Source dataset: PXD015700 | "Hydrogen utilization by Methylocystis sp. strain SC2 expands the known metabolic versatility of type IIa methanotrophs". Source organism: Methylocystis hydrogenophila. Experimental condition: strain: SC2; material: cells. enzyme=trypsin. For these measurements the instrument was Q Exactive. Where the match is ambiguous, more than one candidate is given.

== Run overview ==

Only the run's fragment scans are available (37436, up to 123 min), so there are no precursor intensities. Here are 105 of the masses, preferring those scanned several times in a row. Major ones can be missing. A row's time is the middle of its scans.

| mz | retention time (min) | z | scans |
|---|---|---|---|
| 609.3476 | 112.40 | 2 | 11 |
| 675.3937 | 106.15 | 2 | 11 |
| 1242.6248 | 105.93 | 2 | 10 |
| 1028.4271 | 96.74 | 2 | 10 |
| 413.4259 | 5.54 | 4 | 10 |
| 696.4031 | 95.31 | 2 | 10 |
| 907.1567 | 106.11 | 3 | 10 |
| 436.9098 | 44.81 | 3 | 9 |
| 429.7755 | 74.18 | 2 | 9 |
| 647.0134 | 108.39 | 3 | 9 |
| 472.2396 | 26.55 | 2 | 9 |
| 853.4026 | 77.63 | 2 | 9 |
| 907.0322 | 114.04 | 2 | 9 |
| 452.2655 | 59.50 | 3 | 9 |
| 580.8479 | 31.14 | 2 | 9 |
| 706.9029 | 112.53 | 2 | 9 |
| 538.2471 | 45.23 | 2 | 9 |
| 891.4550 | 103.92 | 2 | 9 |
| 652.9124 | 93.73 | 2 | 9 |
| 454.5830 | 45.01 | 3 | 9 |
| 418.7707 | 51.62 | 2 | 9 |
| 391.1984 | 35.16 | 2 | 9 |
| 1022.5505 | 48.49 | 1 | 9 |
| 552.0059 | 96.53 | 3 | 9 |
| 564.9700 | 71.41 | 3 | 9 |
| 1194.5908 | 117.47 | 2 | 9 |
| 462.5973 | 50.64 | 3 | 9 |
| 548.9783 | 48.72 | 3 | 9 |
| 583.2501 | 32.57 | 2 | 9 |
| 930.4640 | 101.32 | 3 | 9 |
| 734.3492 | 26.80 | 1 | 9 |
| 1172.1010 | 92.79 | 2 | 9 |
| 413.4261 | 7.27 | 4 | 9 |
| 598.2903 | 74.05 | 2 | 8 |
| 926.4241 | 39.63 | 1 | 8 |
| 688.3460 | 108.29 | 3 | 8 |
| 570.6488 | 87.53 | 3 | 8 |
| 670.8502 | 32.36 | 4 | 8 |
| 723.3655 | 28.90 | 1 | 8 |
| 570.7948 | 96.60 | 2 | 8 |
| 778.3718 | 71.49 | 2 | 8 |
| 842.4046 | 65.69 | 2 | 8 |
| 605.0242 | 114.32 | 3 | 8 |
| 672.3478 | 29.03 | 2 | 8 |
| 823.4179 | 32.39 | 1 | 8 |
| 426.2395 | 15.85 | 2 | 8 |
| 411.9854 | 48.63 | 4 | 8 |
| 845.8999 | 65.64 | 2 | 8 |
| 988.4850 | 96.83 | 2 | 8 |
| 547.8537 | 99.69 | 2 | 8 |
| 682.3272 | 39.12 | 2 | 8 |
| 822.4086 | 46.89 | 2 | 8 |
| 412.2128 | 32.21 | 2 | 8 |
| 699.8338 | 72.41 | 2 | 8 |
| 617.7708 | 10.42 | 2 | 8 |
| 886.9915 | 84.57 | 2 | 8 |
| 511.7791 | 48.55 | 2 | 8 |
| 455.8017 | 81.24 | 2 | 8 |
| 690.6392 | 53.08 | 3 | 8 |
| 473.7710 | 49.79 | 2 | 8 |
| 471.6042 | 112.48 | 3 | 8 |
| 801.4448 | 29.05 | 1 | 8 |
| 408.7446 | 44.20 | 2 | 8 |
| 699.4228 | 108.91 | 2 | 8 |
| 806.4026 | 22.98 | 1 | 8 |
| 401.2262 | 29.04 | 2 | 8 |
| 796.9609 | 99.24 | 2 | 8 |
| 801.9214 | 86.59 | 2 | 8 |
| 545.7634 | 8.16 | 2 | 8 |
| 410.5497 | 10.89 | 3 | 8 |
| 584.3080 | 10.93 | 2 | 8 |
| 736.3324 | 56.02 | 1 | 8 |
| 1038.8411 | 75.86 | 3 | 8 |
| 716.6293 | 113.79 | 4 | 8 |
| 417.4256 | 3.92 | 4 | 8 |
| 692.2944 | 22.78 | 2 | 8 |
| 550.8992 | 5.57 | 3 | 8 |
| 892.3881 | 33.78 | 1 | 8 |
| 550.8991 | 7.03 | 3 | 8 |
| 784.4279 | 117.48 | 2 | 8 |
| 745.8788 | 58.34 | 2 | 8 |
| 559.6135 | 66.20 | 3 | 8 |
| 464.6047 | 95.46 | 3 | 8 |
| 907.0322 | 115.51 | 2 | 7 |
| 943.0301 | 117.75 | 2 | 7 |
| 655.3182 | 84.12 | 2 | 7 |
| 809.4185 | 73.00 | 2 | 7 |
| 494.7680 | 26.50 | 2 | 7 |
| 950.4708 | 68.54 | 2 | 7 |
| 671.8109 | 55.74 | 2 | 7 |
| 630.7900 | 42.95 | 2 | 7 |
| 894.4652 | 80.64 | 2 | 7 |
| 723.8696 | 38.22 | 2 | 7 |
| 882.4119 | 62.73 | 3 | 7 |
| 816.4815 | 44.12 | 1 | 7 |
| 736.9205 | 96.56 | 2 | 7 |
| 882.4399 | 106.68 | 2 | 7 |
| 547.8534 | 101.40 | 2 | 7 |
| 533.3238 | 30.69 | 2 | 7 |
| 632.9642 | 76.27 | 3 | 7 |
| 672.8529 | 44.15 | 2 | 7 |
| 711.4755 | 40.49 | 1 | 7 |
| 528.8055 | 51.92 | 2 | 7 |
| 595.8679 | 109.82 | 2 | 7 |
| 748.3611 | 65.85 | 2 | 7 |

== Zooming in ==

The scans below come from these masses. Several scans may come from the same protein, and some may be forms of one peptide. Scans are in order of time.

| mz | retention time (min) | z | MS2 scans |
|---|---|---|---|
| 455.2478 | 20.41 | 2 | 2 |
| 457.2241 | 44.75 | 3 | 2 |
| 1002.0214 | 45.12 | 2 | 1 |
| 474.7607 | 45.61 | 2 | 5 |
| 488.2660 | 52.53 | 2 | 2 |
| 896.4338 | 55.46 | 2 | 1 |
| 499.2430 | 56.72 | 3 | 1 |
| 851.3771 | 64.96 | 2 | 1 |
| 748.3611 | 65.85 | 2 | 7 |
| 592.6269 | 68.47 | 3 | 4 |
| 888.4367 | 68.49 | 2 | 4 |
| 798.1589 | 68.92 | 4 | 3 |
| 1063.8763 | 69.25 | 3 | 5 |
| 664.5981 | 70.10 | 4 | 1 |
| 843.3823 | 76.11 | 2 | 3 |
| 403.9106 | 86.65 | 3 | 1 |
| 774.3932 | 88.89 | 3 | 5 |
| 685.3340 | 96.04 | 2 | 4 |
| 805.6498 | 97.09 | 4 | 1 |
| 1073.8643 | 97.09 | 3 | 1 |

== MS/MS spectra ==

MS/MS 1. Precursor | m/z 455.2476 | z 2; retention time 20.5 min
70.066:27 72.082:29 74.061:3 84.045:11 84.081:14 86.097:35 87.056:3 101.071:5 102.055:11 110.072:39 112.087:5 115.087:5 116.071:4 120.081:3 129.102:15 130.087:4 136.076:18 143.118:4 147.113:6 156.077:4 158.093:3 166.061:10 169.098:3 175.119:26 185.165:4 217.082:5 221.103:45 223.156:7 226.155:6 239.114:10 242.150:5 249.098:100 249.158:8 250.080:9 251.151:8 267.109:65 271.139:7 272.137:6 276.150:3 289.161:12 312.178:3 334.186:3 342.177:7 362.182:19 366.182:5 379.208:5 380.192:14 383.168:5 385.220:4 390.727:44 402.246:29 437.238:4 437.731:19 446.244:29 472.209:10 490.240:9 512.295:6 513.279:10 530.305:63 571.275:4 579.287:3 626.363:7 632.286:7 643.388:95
Peptide call: EHLQLNR
Confidence: 99%
Protein: Methionine adenosyltransferase (EHO51_04660, A0A3G8M4X0, Methylocystis rosea)
Marked peaks: {"84.05": "E-H2O immonium", "86.10": "L/I immonium", "87.06": "N immonium", "101.07": "Q immonium", "102.06": "a1", "110.07": "H immonium", "112.09": "R-NH3 immonium", "158.09": "y1-NH3", "175.12": "y1", "223.16": "HL-CO internal", "239.11": "a2", "242.15": "LQ internal", "249.10": "b2-H2O", "251.15": "HL internal", "267.11": "b2", "272.14": "y2-NH3", "289.16": "y2", "362.18": "b3-H2O", "379.21": "HLQ internal", "380.19": "b3", "385.22": "y3-NH3", "390.73": "y6^2", "402.25": "y3", "446.24": "prec-H2O^2", "490.24": "b4-H2O", "512.30": "y4-H2O", "513.28": "y4-NH3", "530.31": "y4", "626.36": "y5-NH3", "643.39": "y5"}

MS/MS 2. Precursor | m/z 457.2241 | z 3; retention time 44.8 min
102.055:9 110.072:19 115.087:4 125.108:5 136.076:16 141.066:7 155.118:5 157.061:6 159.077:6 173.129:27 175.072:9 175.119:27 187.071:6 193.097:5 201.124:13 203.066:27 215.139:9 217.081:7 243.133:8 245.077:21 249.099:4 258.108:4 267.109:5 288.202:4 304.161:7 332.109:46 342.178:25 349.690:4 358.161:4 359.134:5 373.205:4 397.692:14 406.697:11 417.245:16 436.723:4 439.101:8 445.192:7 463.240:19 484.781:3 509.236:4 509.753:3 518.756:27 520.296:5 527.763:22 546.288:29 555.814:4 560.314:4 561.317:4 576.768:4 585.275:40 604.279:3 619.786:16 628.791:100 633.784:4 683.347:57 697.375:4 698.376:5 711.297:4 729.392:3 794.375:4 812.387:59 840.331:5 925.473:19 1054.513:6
Peptide call: ISDEIVDEFFR
Confidence: 90%
Protein: Methionine adenosyltransferase (EHO51_04660, A0A3G8M4X0, Methylocystis rosea)
Marked peaks: {"102.06": "E immonium", "173.13": "a2", "175.07": "SD-CO internal", "175.12": "y1", "201.12": "b2", "203.07": "SD internal", "215.14": "EI-CO internal", "217.08": "DE-CO internal", "243.13": "EI internal", "245.08": "DE internal", "332.11": "SDE internal", "358.16": "DEI internal", "397.69": "y6-H2O^2", "406.70": "y6^2", "445.19": "b4", "463.24": "y7^2", "518.76": "y8-H2O^2", "527.76": "y8^2", "576.77": "y9-NH3^2", "585.28": "y9^2", "619.79": "y10-H2O^2", "628.79": "y10^2", "794.38": "y6-H2O", "812.39": "y6", "925.47": "y7", "1054.51": "y8"}

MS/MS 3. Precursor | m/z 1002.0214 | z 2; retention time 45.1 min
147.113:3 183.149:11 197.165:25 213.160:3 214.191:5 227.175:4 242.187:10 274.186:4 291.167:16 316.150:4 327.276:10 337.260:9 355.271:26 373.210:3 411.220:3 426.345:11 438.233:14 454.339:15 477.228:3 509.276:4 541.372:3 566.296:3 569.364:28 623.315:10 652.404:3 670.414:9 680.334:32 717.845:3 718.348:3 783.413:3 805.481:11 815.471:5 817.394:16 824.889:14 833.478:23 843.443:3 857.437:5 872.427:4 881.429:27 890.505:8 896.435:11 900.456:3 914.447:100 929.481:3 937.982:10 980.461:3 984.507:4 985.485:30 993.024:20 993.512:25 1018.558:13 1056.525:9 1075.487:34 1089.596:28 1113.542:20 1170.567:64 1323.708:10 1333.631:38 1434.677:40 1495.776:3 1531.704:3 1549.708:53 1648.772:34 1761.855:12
Peptide call: KIIVDTYGGAAPHGGGAFSGK
Confidence: 99%
Protein: Methionine adenosyltransferase (EHO51_04660, A0A3G8M4X0, Methylocystis rosea)
Marked peaks: {"147.11": "y1", "213.16": "IV internal", "214.19": "a2", "227.18": "II internal", "242.19": "b2", "291.17": "y3", "316.15": "VDT internal", "327.28": "a3", "337.26": "b3-H2O", "355.27": "b3", "426.35": "a4", "438.23": "y4", "454.34": "b4", "509.28": "y5", "541.37": "a5", "566.30": "y6", "569.36": "b5", "623.32": "y7", "652.40": "b6-H2O", "670.41": "b6", "680.33": "y8", "717.85": "y16^2", "718.35": "y16^2 iso1", "783.41": "b17^2", "805.48": "a7", "815.47": "b7-H2O", "817.39": "y9", "824.89": "y18^2", "833.48": "b7", "872.43": "y19-H2O^2", "881.43": "y19^2", "890.51": "b8", "896.44": "y10-H2O", "900.46": "b19^2", "914.45": "y10", "937.98": "y20^2", "985.49": "y11", "993.02": "prec-H2O^2", "993.51": "prec-NH3^2", "1018.56": "b10", "1056.53": "y12", "1089.60": "b11", "1113.54": "y13", "1170.57": "y14", "1323.71": "b13", "1333.63": "y15", "1434.68": "y16", "1531.70": "y17-H2O", "1549.71": "y17", "1648.77": "y18", "1761.86": "y19"}

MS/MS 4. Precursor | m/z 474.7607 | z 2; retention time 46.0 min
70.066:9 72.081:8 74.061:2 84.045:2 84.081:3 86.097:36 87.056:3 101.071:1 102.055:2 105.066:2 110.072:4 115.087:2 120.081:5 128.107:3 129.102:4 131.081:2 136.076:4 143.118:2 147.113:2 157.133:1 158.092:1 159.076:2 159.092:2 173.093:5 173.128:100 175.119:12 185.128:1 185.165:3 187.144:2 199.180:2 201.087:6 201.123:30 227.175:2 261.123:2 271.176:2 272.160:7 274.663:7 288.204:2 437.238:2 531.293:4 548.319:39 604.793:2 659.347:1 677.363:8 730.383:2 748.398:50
Peptide call: SIAEPYIR
Confidence: 99%
Protein: Methionine adenosyltransferase (EHO51_04660, A0A3G8M4X0, Methylocystis rosea)
Marked peaks: {"70.07": "P immonium", "84.05": "E-H2O immonium", "86.10": "L/I immonium", "102.06": "E immonium", "136.08": "Y immonium", "157.13": "IA-CO internal", "158.09": "y1-NH3", "173.09": "AE-CO internal", "173.13": "a2", "175.12": "y1", "185.13": "IA internal", "201.09": "AE internal", "201.12": "b2", "261.12": "PY internal", "271.18": "y2-NH3", "272.16": "b3", "274.66": "y4^2", "288.20": "y2", "531.29": "y4-NH3", "548.32": "y4", "659.35": "y5-H2O", "677.36": "y5", "730.38": "y6-H2O", "748.40": "y6"}

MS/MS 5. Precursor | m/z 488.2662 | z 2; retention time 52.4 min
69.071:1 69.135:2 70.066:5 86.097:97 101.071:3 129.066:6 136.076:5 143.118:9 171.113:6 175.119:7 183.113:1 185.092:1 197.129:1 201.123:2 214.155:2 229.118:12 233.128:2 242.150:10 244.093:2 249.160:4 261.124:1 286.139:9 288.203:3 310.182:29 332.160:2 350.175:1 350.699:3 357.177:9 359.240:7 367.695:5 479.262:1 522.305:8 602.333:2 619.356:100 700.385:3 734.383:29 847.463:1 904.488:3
Peptide call: AGIDPYAIR
Confidence: 99%
Protein: Methionine adenosyltransferase (EHO51_04660, A0A3G8M4X0, Methylocystis rosea)
Marked peaks: {"70.07": "P immonium", "86.10": "L/I immonium", "101.07": "a2", "129.07": "b2", "136.08": "Y immonium", "143.12": "GI-CO internal", "171.11": "GI internal", "175.12": "y1", "201.12": "ID-CO internal", "214.16": "a3", "229.12": "ID internal", "233.13": "PY-CO internal", "242.15": "b3", "261.12": "PY internal", "286.14": "GID internal", "288.20": "y2", "310.18": "y5^2", "332.16": "PYA internal", "357.18": "b4", "359.24": "y3", "367.70": "y6^2", "479.26": "prec-H2O^2", "522.31": "y4", "602.33": "y5-NH3", "619.36": "y5", "734.38": "y6", "847.46": "y7", "904.49": "y8"}

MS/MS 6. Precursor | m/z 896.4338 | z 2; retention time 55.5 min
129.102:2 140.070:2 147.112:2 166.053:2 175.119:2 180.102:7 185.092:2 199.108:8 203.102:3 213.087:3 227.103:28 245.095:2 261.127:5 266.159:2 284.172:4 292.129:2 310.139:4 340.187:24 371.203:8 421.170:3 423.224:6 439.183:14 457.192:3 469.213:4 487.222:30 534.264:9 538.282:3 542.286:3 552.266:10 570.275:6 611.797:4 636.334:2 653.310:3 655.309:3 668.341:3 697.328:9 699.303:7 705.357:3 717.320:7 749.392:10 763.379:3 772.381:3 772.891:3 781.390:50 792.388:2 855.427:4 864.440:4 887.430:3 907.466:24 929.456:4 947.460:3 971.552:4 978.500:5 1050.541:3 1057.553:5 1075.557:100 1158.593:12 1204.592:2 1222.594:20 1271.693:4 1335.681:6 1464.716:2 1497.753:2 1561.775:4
Peptide call: ETPELM(ox)PAPIYYSHK
Confidence: 99%
Protein: Methionine adenosyltransferase (EHO51_04660, A0A3G8M4X0, Methylocystis rosea)
Marked peaks: {"129.10": "y1-H2O", "147.11": "y1", "199.11": "TP internal", "203.10": "a2", "213.09": "b2-H2O", "227.10": "PE internal", "245.10": "M(ox)P internal", "261.13": "LM(ox) internal", "266.16": "y2-H2O", "284.17": "y2", "310.14": "b3-H2O", "340.19": "PEL internal", "371.20": "y3", "439.18": "b4-H2O", "457.19": "b4", "487.22": "PELM(ox) internal", "534.26": "y4", "538.28": "y9^2", "552.27": "b5-H2O", "570.28": "b5", "611.80": "y10^2", "653.31": "b6-CH4SO", "655.31": "PELM(ox)PA internal", "668.34": "y11^2", "697.33": "y5", "699.30": "b6-H2O", "705.36": "PAPIYY internal", "749.39": "y13-CH4SO^2", "772.38": "y13-H2O^2", "781.39": "y13^2", "864.44": "prec-CH4SO^2", "887.43": "prec-H2O^2", "907.47": "y7", "978.50": "y8", "1057.55": "y9-H2O", "1075.56": "y9", "1158.59": "y10-CH4SO", "1204.59": "y10-H2O", "1222.59": "y10", "1335.68": "y11", "1464.72": "y12", "1561.78": "y13"}

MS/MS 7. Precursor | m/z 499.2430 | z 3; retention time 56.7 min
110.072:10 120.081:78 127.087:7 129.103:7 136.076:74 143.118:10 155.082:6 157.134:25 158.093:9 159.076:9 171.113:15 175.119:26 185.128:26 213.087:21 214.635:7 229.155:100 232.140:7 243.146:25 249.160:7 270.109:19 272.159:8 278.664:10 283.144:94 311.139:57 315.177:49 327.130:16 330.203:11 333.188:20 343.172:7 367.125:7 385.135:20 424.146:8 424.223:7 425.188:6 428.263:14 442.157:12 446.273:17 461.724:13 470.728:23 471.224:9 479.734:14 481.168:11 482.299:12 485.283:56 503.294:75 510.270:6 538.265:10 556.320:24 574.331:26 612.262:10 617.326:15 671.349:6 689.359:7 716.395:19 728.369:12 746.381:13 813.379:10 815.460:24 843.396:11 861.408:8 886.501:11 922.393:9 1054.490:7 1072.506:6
Peptide call: FYIGGPDGDAGLTGR
Confidence: 99%
Protein: Methionine adenosyltransferase (EHO51_04660, A0A3G8M4X0, Methylocystis rosea)
Marked peaks: {"120.08": "F immonium", "127.09": "GP-CO internal", "136.08": "Y immonium", "143.12": "IG-CO internal", "155.08": "GP internal", "158.09": "y1-NH3", "159.08": "TG internal", "171.11": "IG internal", "175.12": "y1", "213.09": "PD internal", "214.64": "y4-H2O^2", "232.14": "y2", "243.15": "y5-H2O^2", "270.11": "GPD internal", "272.16": "GLT internal", "278.66": "y6-H2O^2", "283.14": "a2", "311.14": "b2", "315.18": "y3-H2O", "327.13": "GGPD internal", "333.19": "y3", "385.14": "PDGD internal", "424.22": "b3", "428.26": "y4-H2O", "446.27": "y4", "470.73": "y10-H2O^2", "471.22": "y10-NH3^2", "479.73": "y10^2", "485.28": "y5-H2O", "503.29": "y5", "510.27": "a5", "538.27": "b5", "556.32": "y6-H2O", "574.33": "y6", "671.35": "y7-H2O", "689.36": "y7", "728.37": "y8-H2O", "746.38": "y8", "843.40": "y9-H2O", "861.41": "y9", "922.39": "b9", "1054.49": "y12-H2O", "1072.51": "y12"}

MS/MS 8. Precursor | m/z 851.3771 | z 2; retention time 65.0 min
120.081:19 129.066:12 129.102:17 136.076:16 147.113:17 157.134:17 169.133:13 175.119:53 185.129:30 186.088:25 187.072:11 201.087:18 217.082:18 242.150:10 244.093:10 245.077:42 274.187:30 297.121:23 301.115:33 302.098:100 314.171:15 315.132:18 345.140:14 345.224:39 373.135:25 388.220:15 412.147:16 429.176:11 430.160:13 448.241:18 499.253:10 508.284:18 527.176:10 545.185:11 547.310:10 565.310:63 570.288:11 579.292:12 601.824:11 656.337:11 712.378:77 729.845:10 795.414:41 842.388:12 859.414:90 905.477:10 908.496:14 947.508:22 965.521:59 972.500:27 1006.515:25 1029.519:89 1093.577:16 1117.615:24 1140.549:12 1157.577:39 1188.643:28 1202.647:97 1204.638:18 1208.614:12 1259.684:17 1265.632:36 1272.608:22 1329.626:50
Peptide call: DEGAGDQGIM(ox)FGYAVR
Confidence: 99%
Protein: Methionine adenosyltransferase (EHO51_04660, A0A3G8M4X0, Methylocystis rosea)
Marked peaks: {"120.08": "F immonium", "129.07": "GA internal", "136.08": "Y immonium", "175.12": "y1", "186.09": "QG internal", "187.07": "EG internal", "217.08": "a2", "244.09": "DQ internal", "245.08": "b2", "274.19": "y2", "301.12": "GDQ internal", "302.10": "b3", "315.13": "EGAG internal", "345.14": "a4", "345.22": "y3", "373.14": "b4", "412.15": "b5-H2O", "430.16": "b5", "508.28": "y4", "527.18": "b6-H2O", "545.19": "b6", "565.31": "y5", "579.29": "y10^2", "712.38": "y6", "795.41": "y7-CH4SO", "859.41": "y7", "908.50": "y8-CH4SO", "965.52": "y9-CH4SO", "972.50": "y8", "1029.52": "y9", "1093.58": "y10-CH4SO", "1140.55": "y10-NH3", "1157.58": "y10", "1208.61": "y11-CH4SO", "1265.63": "y12-CH4SO", "1272.61": "y11", "1329.63": "y12"}

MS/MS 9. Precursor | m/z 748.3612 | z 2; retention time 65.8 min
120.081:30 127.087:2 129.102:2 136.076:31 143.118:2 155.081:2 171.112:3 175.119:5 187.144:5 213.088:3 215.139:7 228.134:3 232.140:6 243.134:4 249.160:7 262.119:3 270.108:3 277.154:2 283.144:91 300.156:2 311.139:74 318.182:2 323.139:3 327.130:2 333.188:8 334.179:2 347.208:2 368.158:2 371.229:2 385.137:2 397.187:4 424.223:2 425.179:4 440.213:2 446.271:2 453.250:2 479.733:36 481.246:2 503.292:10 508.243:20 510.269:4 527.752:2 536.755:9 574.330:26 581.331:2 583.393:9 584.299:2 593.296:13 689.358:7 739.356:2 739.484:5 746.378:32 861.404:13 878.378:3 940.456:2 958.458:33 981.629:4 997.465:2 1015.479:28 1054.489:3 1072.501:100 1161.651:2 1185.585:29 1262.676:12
The same neutral mass as scan 7, in a different charge state, but 9 min later. The peaks in common include scan 7's y4, y5, y6, y7, y8, y9, y10^2 and y12.
Peptide call: FYIGGPDGDAGLTGR
Confidence: 99%
Protein: Methionine adenosyltransferase (EHO51_04660, A0A3G8M4X0, Methylocystis rosea)
Marked peaks: {"120.08": "F immonium", "127.09": "GP-CO internal", "136.08": "Y immonium", "143.12": "IG-CO internal", "155.08": "GP internal", "171.11": "IG internal", "175.12": "y1", "187.14": "LT-CO internal", "213.09": "PD internal", "215.14": "LT internal", "228.13": "IGG internal", "232.14": "y2", "249.16": "YI-CO internal", "270.11": "GPD internal", "277.15": "YI internal", "283.14": "a2", "311.14": "b2", "327.13": "GGPD internal", "333.19": "y3", "385.14": "PDGD internal", "424.22": "b3", "446.27": "y4", "453.25": "a4", "479.73": "y10^2", "481.25": "b4", "503.29": "y5", "508.24": "y11^2", "527.75": "y12-H2O^2", "536.76": "y12^2", "574.33": "y6", "593.30": "y13^2", "689.36": "y7", "739.36": "prec-H2O^2", "746.38": "y8", "861.40": "y9", "940.46": "y10-H2O", "958.46": "y10", "997.47": "y11-H2O", "1015.48": "y11", "1054.49": "y12-H2O", "1072.50": "y12", "1185.59": "y13"}

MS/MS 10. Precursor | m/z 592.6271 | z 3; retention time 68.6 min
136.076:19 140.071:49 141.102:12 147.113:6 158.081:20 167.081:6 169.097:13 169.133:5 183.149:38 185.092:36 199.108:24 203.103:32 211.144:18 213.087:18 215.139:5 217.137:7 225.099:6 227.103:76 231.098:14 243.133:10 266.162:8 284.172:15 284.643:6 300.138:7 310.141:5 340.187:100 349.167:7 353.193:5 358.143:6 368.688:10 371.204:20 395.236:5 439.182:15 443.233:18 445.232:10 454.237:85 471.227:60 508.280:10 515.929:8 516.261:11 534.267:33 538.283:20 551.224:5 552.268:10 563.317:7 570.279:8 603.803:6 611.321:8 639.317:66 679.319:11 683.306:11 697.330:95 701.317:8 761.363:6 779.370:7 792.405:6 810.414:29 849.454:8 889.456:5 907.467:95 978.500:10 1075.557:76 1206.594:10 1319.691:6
Compared with scan 6, this peptide measures about 15.99 Da lighter. Recurring here: that scan's y2, y3, y4, y5, y7, y8, y9 and y9^2. Moved by the same mass, divided by the ion's charge: that scan's y10 to 1206.59, y10^2 to 603.80, y11 to 1319.69.
Peptide call: ETPELMPAPIYYSHK
Confidence: 99%
Protein: Methionine adenosyltransferase (EHO51_04660, A0A3G8M4X0, Methylocystis rosea)
Marked peaks: {"136.08": "Y immonium", "141.10": "PA-CO internal", "147.11": "y1", "169.10": "PA internal", "183.15": "PI-CO internal", "199.11": "TP internal", "203.10": "a2", "211.14": "PI internal", "213.09": "b2-H2O", "215.14": "EL-CO internal", "225.10": "SH internal", "227.10": "PE internal", "231.10": "b2", "243.13": "EL internal", "266.16": "y2-H2O", "284.17": "y2", "300.14": "MPA internal", "310.14": "b3-H2O", "340.19": "PEL internal", "349.17": "y5^2", "353.19": "y3-H2O", "371.20": "y3", "439.18": "b4-H2O", "445.23": "y7-H2O^2", "454.24": "y7^2", "471.23": "PELM internal", "515.93": "y13^3", "516.26": "y4-H2O", "534.27": "y4", "538.28": "y9^2", "551.22": "YYSH internal", "552.27": "b5-H2O", "570.28": "b5", "603.80": "y10^2", "639.32": "PELMPA internal", "679.32": "y5-H2O", "683.31": "b6-H2O", "697.33": "y5", "701.32": "b6", "761.36": "PIYYSH internal", "792.41": "y6-H2O", "810.41": "y6", "889.46": "y7-H2O", "907.47": "y7", "978.50": "y8", "1075.56": "y9", "1206.59": "y10", "1319.69": "y11"}

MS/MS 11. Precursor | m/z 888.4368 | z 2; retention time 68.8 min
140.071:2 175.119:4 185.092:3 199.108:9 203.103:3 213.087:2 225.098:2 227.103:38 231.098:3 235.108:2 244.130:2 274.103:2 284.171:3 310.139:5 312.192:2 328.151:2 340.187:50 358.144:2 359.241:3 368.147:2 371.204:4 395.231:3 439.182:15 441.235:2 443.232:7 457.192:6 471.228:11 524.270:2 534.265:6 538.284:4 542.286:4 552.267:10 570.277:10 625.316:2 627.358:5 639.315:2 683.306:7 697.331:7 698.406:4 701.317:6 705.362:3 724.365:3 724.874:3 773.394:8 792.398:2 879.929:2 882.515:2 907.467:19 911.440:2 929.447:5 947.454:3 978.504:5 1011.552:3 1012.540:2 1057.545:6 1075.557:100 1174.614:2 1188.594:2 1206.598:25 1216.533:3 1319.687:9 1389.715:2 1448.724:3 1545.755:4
The same neutral mass as scan 10, in a different charge state and at about the same time. The peaks in common include that scan's y4, y5, y7, y8, y9, y9^2, y10 and y11.
Peptide call: ETPELMPAPIYYSHK
Confidence: 99%
Protein: Methionine adenosyltransferase (EHO51_04660, A0A3G8M4X0, Methylocystis rosea)
Marked peaks: {"199.11": "TP internal", "203.10": "a2", "213.09": "b2-H2O", "225.10": "SH internal", "227.10": "PE internal", "231.10": "b2", "284.17": "y2", "310.14": "b3-H2O", "328.15": "b3", "340.19": "PEL internal", "371.20": "y3", "439.18": "b4-H2O", "441.24": "TPEL internal", "457.19": "b4", "471.23": "PELM internal", "534.27": "y4", "538.28": "y9^2", "542.29": "a5", "552.27": "b5-H2O", "570.28": "b5", "639.32": "PELMPA internal", "683.31": "b6-H2O", "697.33": "y5", "701.32": "b6", "705.36": "PAPIYY internal", "773.39": "y13^2", "792.40": "y6-H2O", "879.93": "prec-NH3^2", "907.47": "y7", "978.50": "y8", "1057.55": "y9-H2O", "1075.56": "y9", "1188.59": "y10-H2O", "1206.60": "y10", "1319.69": "y11", "1448.72": "y12"}

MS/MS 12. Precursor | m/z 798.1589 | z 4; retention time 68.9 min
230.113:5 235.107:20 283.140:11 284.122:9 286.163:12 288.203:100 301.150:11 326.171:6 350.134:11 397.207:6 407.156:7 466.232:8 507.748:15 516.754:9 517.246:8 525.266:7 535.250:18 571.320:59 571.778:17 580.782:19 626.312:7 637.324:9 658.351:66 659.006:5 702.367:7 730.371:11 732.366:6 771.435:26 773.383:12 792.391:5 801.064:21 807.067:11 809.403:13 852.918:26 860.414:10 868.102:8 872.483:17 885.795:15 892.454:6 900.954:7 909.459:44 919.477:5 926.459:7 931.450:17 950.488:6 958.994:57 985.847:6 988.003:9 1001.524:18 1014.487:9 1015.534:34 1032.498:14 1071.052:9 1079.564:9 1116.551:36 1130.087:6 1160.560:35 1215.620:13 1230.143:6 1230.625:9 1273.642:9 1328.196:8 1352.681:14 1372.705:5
Peptide call: YADGKPVEATQIVLSHQHVDETLSPADIR
Confidence: 99%
Protein: Methionine adenosyltransferase (EHO51_04660, A0A3G8M4X0, Methylocystis rosea)
Marked peaks: {"230.11": "TQ internal", "235.11": "b2", "284.12": "PAD internal", "286.16": "y5^2", "288.20": "y2", "301.15": "DGK internal", "326.17": "PVE internal", "350.13": "b3", "397.21": "PVEA internal", "407.16": "b4", "466.23": "b9^2", "507.75": "b10-H2O^2", "516.75": "b10^2", "535.25": "b5", "571.32": "y5", "571.78": "b11-H2O^2", "580.78": "b11^2", "626.31": "PVEATQ internal", "637.32": "b12^2", "658.35": "y6", "659.01": "b18^3", "730.37": "b20^3", "732.37": "y13-NH3^2", "771.44": "y7", "773.38": "b21^3", "807.07": "b22^3", "809.40": "y14^2", "852.92": "y15^2", "860.41": "b8", "872.48": "y8", "885.80": "y24^3", "900.95": "y16-NH3^2", "909.46": "y16^2", "919.48": "b17^2", "931.45": "b9", "950.49": "y17-NH3^2", "958.99": "y17^2", "985.85": "y27^3", "988.00": "b18^2", "1001.52": "y9", "1014.49": "b10-H2O", "1015.53": "y18^2", "1032.50": "b10", "1071.05": "y19-NH3^2", "1079.56": "y19^2", "1116.55": "y10", "1130.09": "y20^2", "1160.56": "b11", "1215.62": "y11", "1273.64": "b12", "1328.20": "y24^2", "1352.68": "y12", "1372.71": "b13"}

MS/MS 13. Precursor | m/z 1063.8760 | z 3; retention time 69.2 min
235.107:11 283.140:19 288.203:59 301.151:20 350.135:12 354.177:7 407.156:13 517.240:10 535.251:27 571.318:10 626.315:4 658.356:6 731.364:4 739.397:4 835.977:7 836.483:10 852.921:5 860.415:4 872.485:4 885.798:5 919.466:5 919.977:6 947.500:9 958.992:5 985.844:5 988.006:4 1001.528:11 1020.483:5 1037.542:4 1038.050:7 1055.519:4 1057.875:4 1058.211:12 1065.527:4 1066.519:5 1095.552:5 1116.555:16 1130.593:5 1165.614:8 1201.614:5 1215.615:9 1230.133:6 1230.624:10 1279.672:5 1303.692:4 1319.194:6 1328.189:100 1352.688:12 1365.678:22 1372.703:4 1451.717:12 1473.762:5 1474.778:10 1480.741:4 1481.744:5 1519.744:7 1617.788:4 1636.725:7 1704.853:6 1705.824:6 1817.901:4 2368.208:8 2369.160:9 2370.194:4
Same neutral mass as scan 12, at another charge and at about the same time. The peaks in common include scan 12's y9, y10, y11, y12, y15^2, y17^2, y24^2 and y27^3.
Peptide call: YADGKPVEATQIVLSHQHVDETLSPADIR
Confidence: 99%
Protein: Methionine adenosyltransferase (EHO51_04660, A0A3G8M4X0, Methylocystis rosea)
Marked peaks: {"235.11": "b2", "288.20": "y2", "301.15": "DGK internal", "350.14": "b3", "407.16": "b4", "517.24": "b5-H2O", "535.25": "b5", "571.32": "y5", "626.32": "PVEATQ internal", "658.36": "y6", "731.36": "b7", "852.92": "y15^2", "860.42": "b8", "872.49": "y8", "919.47": "b17^2", "947.50": "y26^3", "958.99": "y17^2", "985.84": "y27^3", "988.01": "b18^2", "1001.53": "y9", "1037.54": "b19^2", "1038.05": "b19^2 iso1", "1057.88": "prec-H2O^3", "1058.21": "prec-NH3^3", "1116.56": "y10", "1165.61": "y21^2", "1215.62": "y11", "1230.13": "y22^2", "1230.62": "y22^2 iso1", "1279.67": "y23^2", "1319.19": "y24-H2O^2", "1328.19": "y24^2", "1352.69": "y12", "1372.70": "b13", "1451.72": "b27^2", "1480.74": "y13", "1481.74": "y13 iso1", "1617.79": "y14", "1704.85": "y15", "1817.90": "y16"}

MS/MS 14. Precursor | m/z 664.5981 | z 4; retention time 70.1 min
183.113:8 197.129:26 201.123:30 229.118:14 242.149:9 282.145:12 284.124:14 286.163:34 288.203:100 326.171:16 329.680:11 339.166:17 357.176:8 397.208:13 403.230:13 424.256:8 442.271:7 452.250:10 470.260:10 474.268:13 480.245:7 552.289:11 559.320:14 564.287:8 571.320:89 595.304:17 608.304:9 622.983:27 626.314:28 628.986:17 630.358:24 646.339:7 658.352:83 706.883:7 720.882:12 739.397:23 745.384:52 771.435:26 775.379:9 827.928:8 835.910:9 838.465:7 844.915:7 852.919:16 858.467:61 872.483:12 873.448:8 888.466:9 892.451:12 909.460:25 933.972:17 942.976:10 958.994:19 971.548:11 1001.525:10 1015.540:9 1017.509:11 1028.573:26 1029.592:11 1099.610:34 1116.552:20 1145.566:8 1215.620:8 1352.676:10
Against scan 13, the neutral mass is about 534.24 Da lighter. Recurring here: that scan's y6, y8, y9, y10, y11, y12, y15^2 and y17^2. Moved by the same mass, divided by the ion's charge: scan 13's b8 to 326.17 (b3 here), b13 to 838.47 (b8 here), b18^2 to 720.88 (b13^2 here).
Peptide call: PVEATQIVLSHQHVDETLSPADIR
Confidence: 99%
Protein: Methionine adenosyltransferase (EHO51_04660, A0A3G8M4X0, Methylocystis rosea)
Marked peaks: {"183.11": "LS-H2O internal", "197.13": "b2", "201.12": "LS internal", "229.12": "VE internal", "242.15": "QI internal", "284.12": "PAD internal", "286.16": "y5^2", "288.20": "y2", "326.17": "b3", "329.68": "y6^2", "397.21": "b4", "403.23": "y3", "474.27": "y4", "480.25": "b5-H2O", "552.29": "b15^3", "571.32": "y5", "595.30": "b16^3", "626.31": "b6", "628.99": "b17^3", "658.35": "y6", "720.88": "b13^2", "739.40": "b7", "771.44": "y7", "827.93": "b15^2", "838.47": "b8", "852.92": "y15^2", "872.48": "y8", "892.45": "b16^2", "909.46": "y16^2", "933.97": "b17-H2O^2", "942.98": "b17^2", "958.99": "y17^2", "1001.53": "y9", "1015.54": "y18^2", "1116.55": "y10", "1215.62": "y11", "1352.68": "y12"}

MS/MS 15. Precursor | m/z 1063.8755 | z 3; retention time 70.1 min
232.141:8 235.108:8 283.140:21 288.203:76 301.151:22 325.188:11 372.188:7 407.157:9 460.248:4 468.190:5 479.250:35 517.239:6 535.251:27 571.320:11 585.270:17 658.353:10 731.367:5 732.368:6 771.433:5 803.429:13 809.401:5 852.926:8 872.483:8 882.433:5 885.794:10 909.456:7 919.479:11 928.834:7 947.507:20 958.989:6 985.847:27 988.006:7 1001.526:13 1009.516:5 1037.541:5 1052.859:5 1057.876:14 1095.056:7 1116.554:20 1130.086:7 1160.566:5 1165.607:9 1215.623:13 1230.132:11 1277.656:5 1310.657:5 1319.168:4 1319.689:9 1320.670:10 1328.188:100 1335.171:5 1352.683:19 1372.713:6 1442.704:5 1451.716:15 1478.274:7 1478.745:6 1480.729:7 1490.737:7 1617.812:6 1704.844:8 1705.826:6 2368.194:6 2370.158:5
The same precursor as scan 13. Recurring here: scan 13's y15, y15^2, y17^2, y21^2, y22^2, y24^2, y26^3 and y27^3.
Peptide call: YADGKPVEATQIVLSHQHVDETLSPADIR
Confidence: 99%
Protein: Methionine adenosyltransferase (EHO51_04660, A0A3G8M4X0, Methylocystis rosea)
Marked peaks: {"235.11": "b2", "288.20": "y2", "301.15": "DGK internal", "372.19": "ADGK internal", "407.16": "b4", "517.24": "b5-H2O", "535.25": "b5", "571.32": "y5", "658.35": "y6", "731.37": "b7", "732.37": "y13-NH3^2", "771.43": "y7", "809.40": "y14^2", "852.93": "y15^2", "872.48": "y8", "909.46": "y16^2", "919.48": "b17^2", "947.51": "y26^3", "958.99": "y17^2", "985.85": "y27^3", "988.01": "b18^2", "1001.53": "y9", "1037.54": "b19^2", "1057.88": "prec-H2O^3", "1095.06": "b20^2", "1116.55": "y10", "1130.09": "y20^2", "1160.57": "b11", "1165.61": "y21^2", "1215.62": "y11", "1230.13": "y22^2", "1319.69": "y24-NH3^2", "1328.19": "y24^2", "1352.68": "y12", "1372.71": "b13", "1442.70": "b27-H2O^2", "1451.72": "b27^2", "1478.27": "y27^2", "1480.73": "y13", "1617.81": "y14", "1704.84": "y15"}

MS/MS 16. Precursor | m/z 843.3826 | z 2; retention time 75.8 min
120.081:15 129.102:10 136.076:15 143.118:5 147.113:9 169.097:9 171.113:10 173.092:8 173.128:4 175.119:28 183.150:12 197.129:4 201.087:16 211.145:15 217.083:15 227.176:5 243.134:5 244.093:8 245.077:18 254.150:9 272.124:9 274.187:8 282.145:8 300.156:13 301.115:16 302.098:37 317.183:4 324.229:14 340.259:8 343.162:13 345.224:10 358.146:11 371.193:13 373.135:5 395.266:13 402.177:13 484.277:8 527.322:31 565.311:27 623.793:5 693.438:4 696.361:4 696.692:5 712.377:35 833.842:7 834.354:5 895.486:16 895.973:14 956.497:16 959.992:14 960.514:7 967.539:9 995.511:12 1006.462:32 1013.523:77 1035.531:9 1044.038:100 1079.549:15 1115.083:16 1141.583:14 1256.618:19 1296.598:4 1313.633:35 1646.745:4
Against scan 8, this peptide measures about 15.99 Da lighter. The peaks in common include scan 8's b2, b3, b4, y1, y2, y3, y5 and y6. Shifted by that mass: that scan's y8 to 956.50, y9 to 1013.52, y10 to 1141.58, y11 to 1256.62, y12 to 1313.63.
Peptide call: DEGAGDQGIMFGYAVR
Confidence: 99%
Protein: Methionine adenosyltransferase (EHO51_04660, A0A3G8M4X0, Methylocystis rosea)
Marked peaks: {"120.08": "F immonium", "136.08": "Y immonium", "175.12": "y1", "217.08": "a2", "244.09": "AGD internal", "245.08": "b2", "274.19": "y2", "301.12": "GDQ internal", "302.10": "b3", "345.22": "y3", "373.14": "b4", "565.31": "y5", "712.38": "y6", "956.50": "y8", "1013.52": "y9", "1141.58": "y10", "1256.62": "y11", "1296.60": "y12-NH3", "1313.63": "y12"}

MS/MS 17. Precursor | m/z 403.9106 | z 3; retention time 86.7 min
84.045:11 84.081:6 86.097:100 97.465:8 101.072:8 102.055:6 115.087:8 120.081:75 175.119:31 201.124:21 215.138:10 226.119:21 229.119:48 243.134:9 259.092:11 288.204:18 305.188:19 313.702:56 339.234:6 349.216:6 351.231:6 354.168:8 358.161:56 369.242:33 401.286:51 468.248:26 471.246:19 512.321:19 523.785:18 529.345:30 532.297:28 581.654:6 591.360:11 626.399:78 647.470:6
Peptide call: VEELLPQLIR
Confidence: 99%
Protein: Methionine adenosyltransferase (EHO51_04660, A0A3G8M4X0, Methylocystis rosea)
Marked peaks: {"84.05": "E-H2O immonium", "86.10": "L/I immonium", "101.07": "Q immonium", "102.06": "E immonium", "175.12": "y1", "201.12": "a2", "215.14": "EL-CO internal", "226.12": "PQ internal", "229.12": "b2", "243.13": "EL internal", "259.09": "EE internal", "288.20": "y2", "305.19": "y5-NH3^2", "313.70": "y5^2", "358.16": "b3", "401.29": "y3", "471.25": "b4", "512.32": "y4-NH3", "529.35": "y4", "626.40": "y5"}

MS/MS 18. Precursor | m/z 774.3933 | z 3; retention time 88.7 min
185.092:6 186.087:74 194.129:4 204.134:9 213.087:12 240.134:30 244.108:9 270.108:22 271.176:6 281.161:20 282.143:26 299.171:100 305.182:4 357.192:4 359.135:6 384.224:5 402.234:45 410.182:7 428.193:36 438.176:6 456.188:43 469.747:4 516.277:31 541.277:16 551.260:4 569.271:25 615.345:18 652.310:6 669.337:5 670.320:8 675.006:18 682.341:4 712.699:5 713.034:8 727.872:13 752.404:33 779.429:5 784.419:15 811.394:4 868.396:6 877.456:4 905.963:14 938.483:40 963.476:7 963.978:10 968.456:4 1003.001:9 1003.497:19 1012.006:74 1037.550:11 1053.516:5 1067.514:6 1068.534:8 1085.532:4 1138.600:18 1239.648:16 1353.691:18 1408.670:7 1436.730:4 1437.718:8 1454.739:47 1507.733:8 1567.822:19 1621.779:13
Peptide call: NALPDGWITNTTVWHVNPTGK
Confidence: 99%
Protein: a variant or close relative of Methionine adenosyltransferase (EHO51_04660, A0A3G8M4X0, Methylocystis rosea)
Marked peaks: {"185.09": "PD-CO internal", "186.09": "b2", "204.13": "y2", "213.09": "PD internal", "244.11": "GW internal", "270.11": "PDG internal", "271.18": "a3", "281.16": "b3-H2O", "282.14": "b3-NH3", "299.17": "b3", "305.18": "y3", "357.19": "GWI internal", "359.14": "DGW internal", "384.22": "y4-H2O", "402.23": "y4", "456.19": "PDGW internal", "469.75": "y8^2", "516.28": "y5", "569.27": "PDGWI internal", "615.35": "y6", "670.32": "PDGWIT internal", "675.01": "y18^3", "712.70": "y19^3", "713.03": "y19^3 iso1", "727.87": "y13^2", "752.40": "y7", "784.42": "y14^2", "877.46": "y15^2", "905.96": "y16^2", "938.48": "y8", "963.48": "y17^2", "963.98": "y17^2 iso1", "1003.00": "y18-H2O^2", "1003.50": "y18-NH3^2", "1012.01": "y18^2", "1037.55": "y9", "1138.60": "y10", "1239.65": "y11", "1353.69": "y12", "1436.73": "y13-H2O", "1437.72": "y13-NH3", "1454.74": "y13", "1567.82": "y14"}

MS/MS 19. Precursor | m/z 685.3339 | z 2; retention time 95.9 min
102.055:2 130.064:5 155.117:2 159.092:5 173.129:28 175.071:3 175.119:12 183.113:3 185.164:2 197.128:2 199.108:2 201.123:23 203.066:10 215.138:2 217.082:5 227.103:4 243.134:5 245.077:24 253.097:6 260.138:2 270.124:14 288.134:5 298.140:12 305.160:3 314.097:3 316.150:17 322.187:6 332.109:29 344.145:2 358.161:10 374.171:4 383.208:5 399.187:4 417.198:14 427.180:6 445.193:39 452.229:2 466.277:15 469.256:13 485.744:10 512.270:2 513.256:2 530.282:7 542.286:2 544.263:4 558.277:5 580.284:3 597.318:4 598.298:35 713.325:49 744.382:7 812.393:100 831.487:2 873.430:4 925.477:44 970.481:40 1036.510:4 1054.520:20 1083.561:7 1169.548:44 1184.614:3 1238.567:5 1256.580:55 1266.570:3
The same neutral mass as scan 2, in a different charge state, but 51 min later. Shared peaks include that scan's b2, b4, y1, y6, y7 and y8.
Peptide call: ISDEIVDEFFR
Confidence: 99%
Protein: Methionine adenosyltransferase (EHO51_04660, A0A3G8M4X0, Methylocystis rosea)
Marked peaks: {"102.06": "E immonium", "173.13": "a2", "175.07": "SD-CO internal", "175.12": "y1", "183.11": "b2-H2O", "201.12": "b2", "203.07": "SD internal", "215.14": "EI-CO internal", "217.08": "DE-CO internal", "243.13": "EI internal", "245.08": "DE internal", "298.14": "b3-H2O", "305.16": "y2-NH3", "314.10": "SDE-H2O internal", "316.15": "b3", "322.19": "y2", "332.11": "SDE internal", "344.15": "VDE internal", "358.16": "DEI internal", "417.20": "a4", "427.18": "b4-H2O", "445.19": "b4", "452.23": "y3-NH3", "469.26": "y3", "530.28": "a5", "558.28": "b5", "580.28": "y4-H2O", "598.30": "y4", "713.33": "y5", "812.39": "y6", "925.48": "y7", "1036.51": "y8-H2O", "1054.52": "y8", "1169.55": "y9", "1238.57": "y10-H2O", "1256.58": "y10"}
Probable second peptide in the scan: WTLPEFMPPPR [z=2] - b2 288.13, y4 466.28, y5 597.32, y6 744.38, y7 873.43, y8 970.48, y9 1083.56, y10 1184.61

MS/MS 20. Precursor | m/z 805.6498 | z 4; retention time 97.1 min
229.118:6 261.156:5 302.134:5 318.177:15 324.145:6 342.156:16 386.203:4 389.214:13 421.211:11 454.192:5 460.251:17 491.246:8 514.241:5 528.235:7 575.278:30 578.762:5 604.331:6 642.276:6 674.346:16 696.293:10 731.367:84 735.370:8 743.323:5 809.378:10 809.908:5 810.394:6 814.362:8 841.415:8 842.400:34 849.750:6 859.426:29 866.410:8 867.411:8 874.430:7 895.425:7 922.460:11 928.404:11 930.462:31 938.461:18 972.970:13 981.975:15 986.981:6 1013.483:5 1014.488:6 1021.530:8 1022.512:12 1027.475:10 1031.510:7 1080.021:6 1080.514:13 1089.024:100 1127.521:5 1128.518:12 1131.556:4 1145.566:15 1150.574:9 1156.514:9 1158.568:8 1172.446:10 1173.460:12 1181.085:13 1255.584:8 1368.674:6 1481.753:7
Peptide call: GFHWNTANVEVLLHEQSVDIAQGVDAAGNK
Confidence: 99%
Protein: Methionine adenosyltransferase (EHO51_04660, A0A3G8M4X0, Methylocystis rosea)
Marked peaks: {"229.12": "VE internal", "261.16": "y2", "302.13": "SVD internal", "318.18": "y3", "324.15": "b3-H2O", "342.16": "b3", "386.20": "TANV internal", "389.21": "y4", "421.21": "y9-H2O^2", "460.25": "y5", "514.24": "b9^2", "528.24": "b4", "575.28": "y6", "578.76": "b10^2", "642.28": "b5", "674.35": "y7", "731.37": "y8", "743.32": "b6", "809.91": "b14^2", "814.36": "b7", "841.42": "y9-H2O", "842.40": "y9-NH3", "859.43": "y9", "874.43": "b15^2", "928.40": "b8", "930.46": "y10", "938.46": "b16^2", "972.97": "b17-H2O^2", "981.98": "b17^2", "1022.51": "b18-H2O^2", "1027.48": "b9", "1031.51": "b18^2", "1080.02": "b19-H2O^2", "1080.51": "b19-NH3^2", "1089.02": "b19^2", "1128.52": "a10", "1145.57": "b20^2", "1156.51": "b10", "1158.57": "y12", "1181.09": "b21^2", "1255.58": "b11", "1368.67": "b12", "1481.75": "b13"}
Probable second peptide in the scan: TPHDEWDYAGINFMMLSEQK [z=3] - y4 491.25, y5 604.33, y6 735.37, y7 866.41, y8 1013.48, y9 1127.52

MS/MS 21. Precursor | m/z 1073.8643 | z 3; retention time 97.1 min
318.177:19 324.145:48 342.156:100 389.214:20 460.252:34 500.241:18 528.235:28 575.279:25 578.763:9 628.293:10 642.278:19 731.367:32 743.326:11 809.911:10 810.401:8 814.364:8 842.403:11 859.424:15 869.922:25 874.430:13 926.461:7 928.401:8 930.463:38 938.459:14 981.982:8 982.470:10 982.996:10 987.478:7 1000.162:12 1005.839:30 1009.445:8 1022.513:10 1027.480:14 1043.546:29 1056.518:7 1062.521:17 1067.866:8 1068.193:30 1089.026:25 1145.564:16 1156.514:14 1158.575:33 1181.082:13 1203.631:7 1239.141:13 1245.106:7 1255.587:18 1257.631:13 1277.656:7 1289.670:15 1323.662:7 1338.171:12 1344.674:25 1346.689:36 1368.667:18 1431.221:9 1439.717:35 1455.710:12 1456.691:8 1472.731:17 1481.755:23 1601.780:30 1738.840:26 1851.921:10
The same neutral mass as scan 20, at another charge and at about the same time. The peaks in common include that scan's y3, y4, y5, y6, y8, y9, y10 and y12.
Peptide call: GFHWNTANVEVLLHEQSVDIAQGVDAAGNK
Confidence: 99%
Protein: Methionine adenosyltransferase (EHO51_04660, A0A3G8M4X0, Methylocystis rosea)
Marked peaks: {"318.18": "y3", "324.15": "b3-H2O", "342.16": "b3", "389.21": "y4", "460.25": "y5", "500.24": "a4", "528.24": "b4", "575.28": "y6", "578.76": "b10^2", "628.29": "b11^2", "642.28": "b5", "731.37": "y8", "743.33": "b6", "809.91": "b14^2", "814.36": "b7", "842.40": "y9-NH3", "859.42": "y9", "869.92": "y17^2", "874.43": "b15^2", "926.46": "y18^2", "928.40": "b8", "930.46": "y10", "938.46": "b16^2", "981.98": "b17^2", "983.00": "y19^2", "1005.84": "y28^3", "1022.51": "b18-H2O^2", "1027.48": "b9", "1043.55": "y11", "1067.87": "prec-H2O^3", "1068.19": "prec-NH3^3", "1089.03": "b19^2", "1145.56": "b20^2", "1156.51": "b10", "1158.58": "y12", "1181.08": "b21^2", "1239.14": "y24^2", "1245.11": "b22^2", "1255.59": "b11", "1257.63": "y13", "1289.67": "y25^2", "1338.17": "y26-NH3^2", "1344.67": "y14", "1346.69": "y26^2", "1368.67": "b12", "1431.22": "y27-NH3^2", "1439.72": "y27^2", "1455.71": "y15-NH3", "1472.73": "y15", "1481.76": "b13", "1601.78": "y16", "1738.84": "y17", "1851.92": "y18"}

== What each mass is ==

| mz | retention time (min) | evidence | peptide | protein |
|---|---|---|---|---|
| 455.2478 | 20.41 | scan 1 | EHLQLNR | Methionine adenosyltransferase (A0A3G8M4X0) |
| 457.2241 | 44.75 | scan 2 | ISDEIVDEFFR | Methionine adenosyltransferase (A0A3G8M4X0) |
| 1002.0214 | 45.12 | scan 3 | KIIVDTYGGAAPHGGGAFSGK | Methionine adenosyltransferase (A0A3G8M4X0) |
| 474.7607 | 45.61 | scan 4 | SIAEPYIR | Methionine adenosyltransferase (A0A3G8M4X0) |
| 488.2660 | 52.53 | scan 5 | AGIDPYAIR | Methionine adenosyltransferase (A0A3G8M4X0) |
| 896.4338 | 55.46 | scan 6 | ETPELM(ox)PAPIYYSHK | Methionine adenosyltransferase (A0A3G8M4X0) |
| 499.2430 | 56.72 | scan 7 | FYIGGPDGDAGLTGR | Methionine adenosyltransferase (A0A3G8M4X0) |
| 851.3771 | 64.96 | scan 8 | DEGAGDQGIM(ox)FGYAVR | Methionine adenosyltransferase (A0A3G8M4X0) |
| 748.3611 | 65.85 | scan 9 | FYIGGPDGDAGLTGR | Methionine adenosyltransferase (A0A3G8M4X0) |
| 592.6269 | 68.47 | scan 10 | ETPELMPAPIYYSHK | Methionine adenosyltransferase (A0A3G8M4X0) |
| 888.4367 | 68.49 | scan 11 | ETPELMPAPIYYSHK | Methionine adenosyltransferase (A0A3G8M4X0) |
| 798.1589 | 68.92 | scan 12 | YADGKPVEATQIVLSHQHVDETLSPADIR | Methionine adenosyltransferase (A0A3G8M4X0) |
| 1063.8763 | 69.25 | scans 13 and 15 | YADGKPVEATQIVLSHQHVDETLSPADIR | Methionine adenosyltransferase (A0A3G8M4X0) |
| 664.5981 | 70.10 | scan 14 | PVEATQIVLSHQHVDETLSPADIR | Methionine adenosyltransferase (A0A3G8M4X0) |
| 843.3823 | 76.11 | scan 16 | DEGAGDQGIMFGYAVR | Methionine adenosyltransferase (A0A3G8M4X0) |
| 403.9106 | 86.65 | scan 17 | VEELLPQLIR | Methionine adenosyltransferase (A0A3G8M4X0) |
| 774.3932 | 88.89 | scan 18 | NALPDGWITNTTVWHVNPTGK | a variant or close relative of Methionine adenosyltransferase (A0A3G8M4X0) |
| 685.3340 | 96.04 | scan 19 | ISDEIVDEFFR | Methionine adenosyltransferase (A0A3G8M4X0) |
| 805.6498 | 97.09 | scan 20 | GFHWNTANVEVLLHEQSVDIAQGVDAAGNK | Methionine adenosyltransferase (A0A3G8M4X0) |
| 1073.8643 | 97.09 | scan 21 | GFHWNTANVEVLLHEQSVDIAQGVDAAGNK | Methionine adenosyltransferase (A0A3G8M4X0) |

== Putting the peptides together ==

- Scans 1, 2, 3, 4, 5, 6, 7, 8, 9, 10, 11, 12, 13, 14, 15, 16, 17, 18, 19, 20 and 21: 13 peptides of Methionine adenosyltransferase (EHO51_04660, A0A3G8M4X0, Methylocystis rosea) or of its close relatives.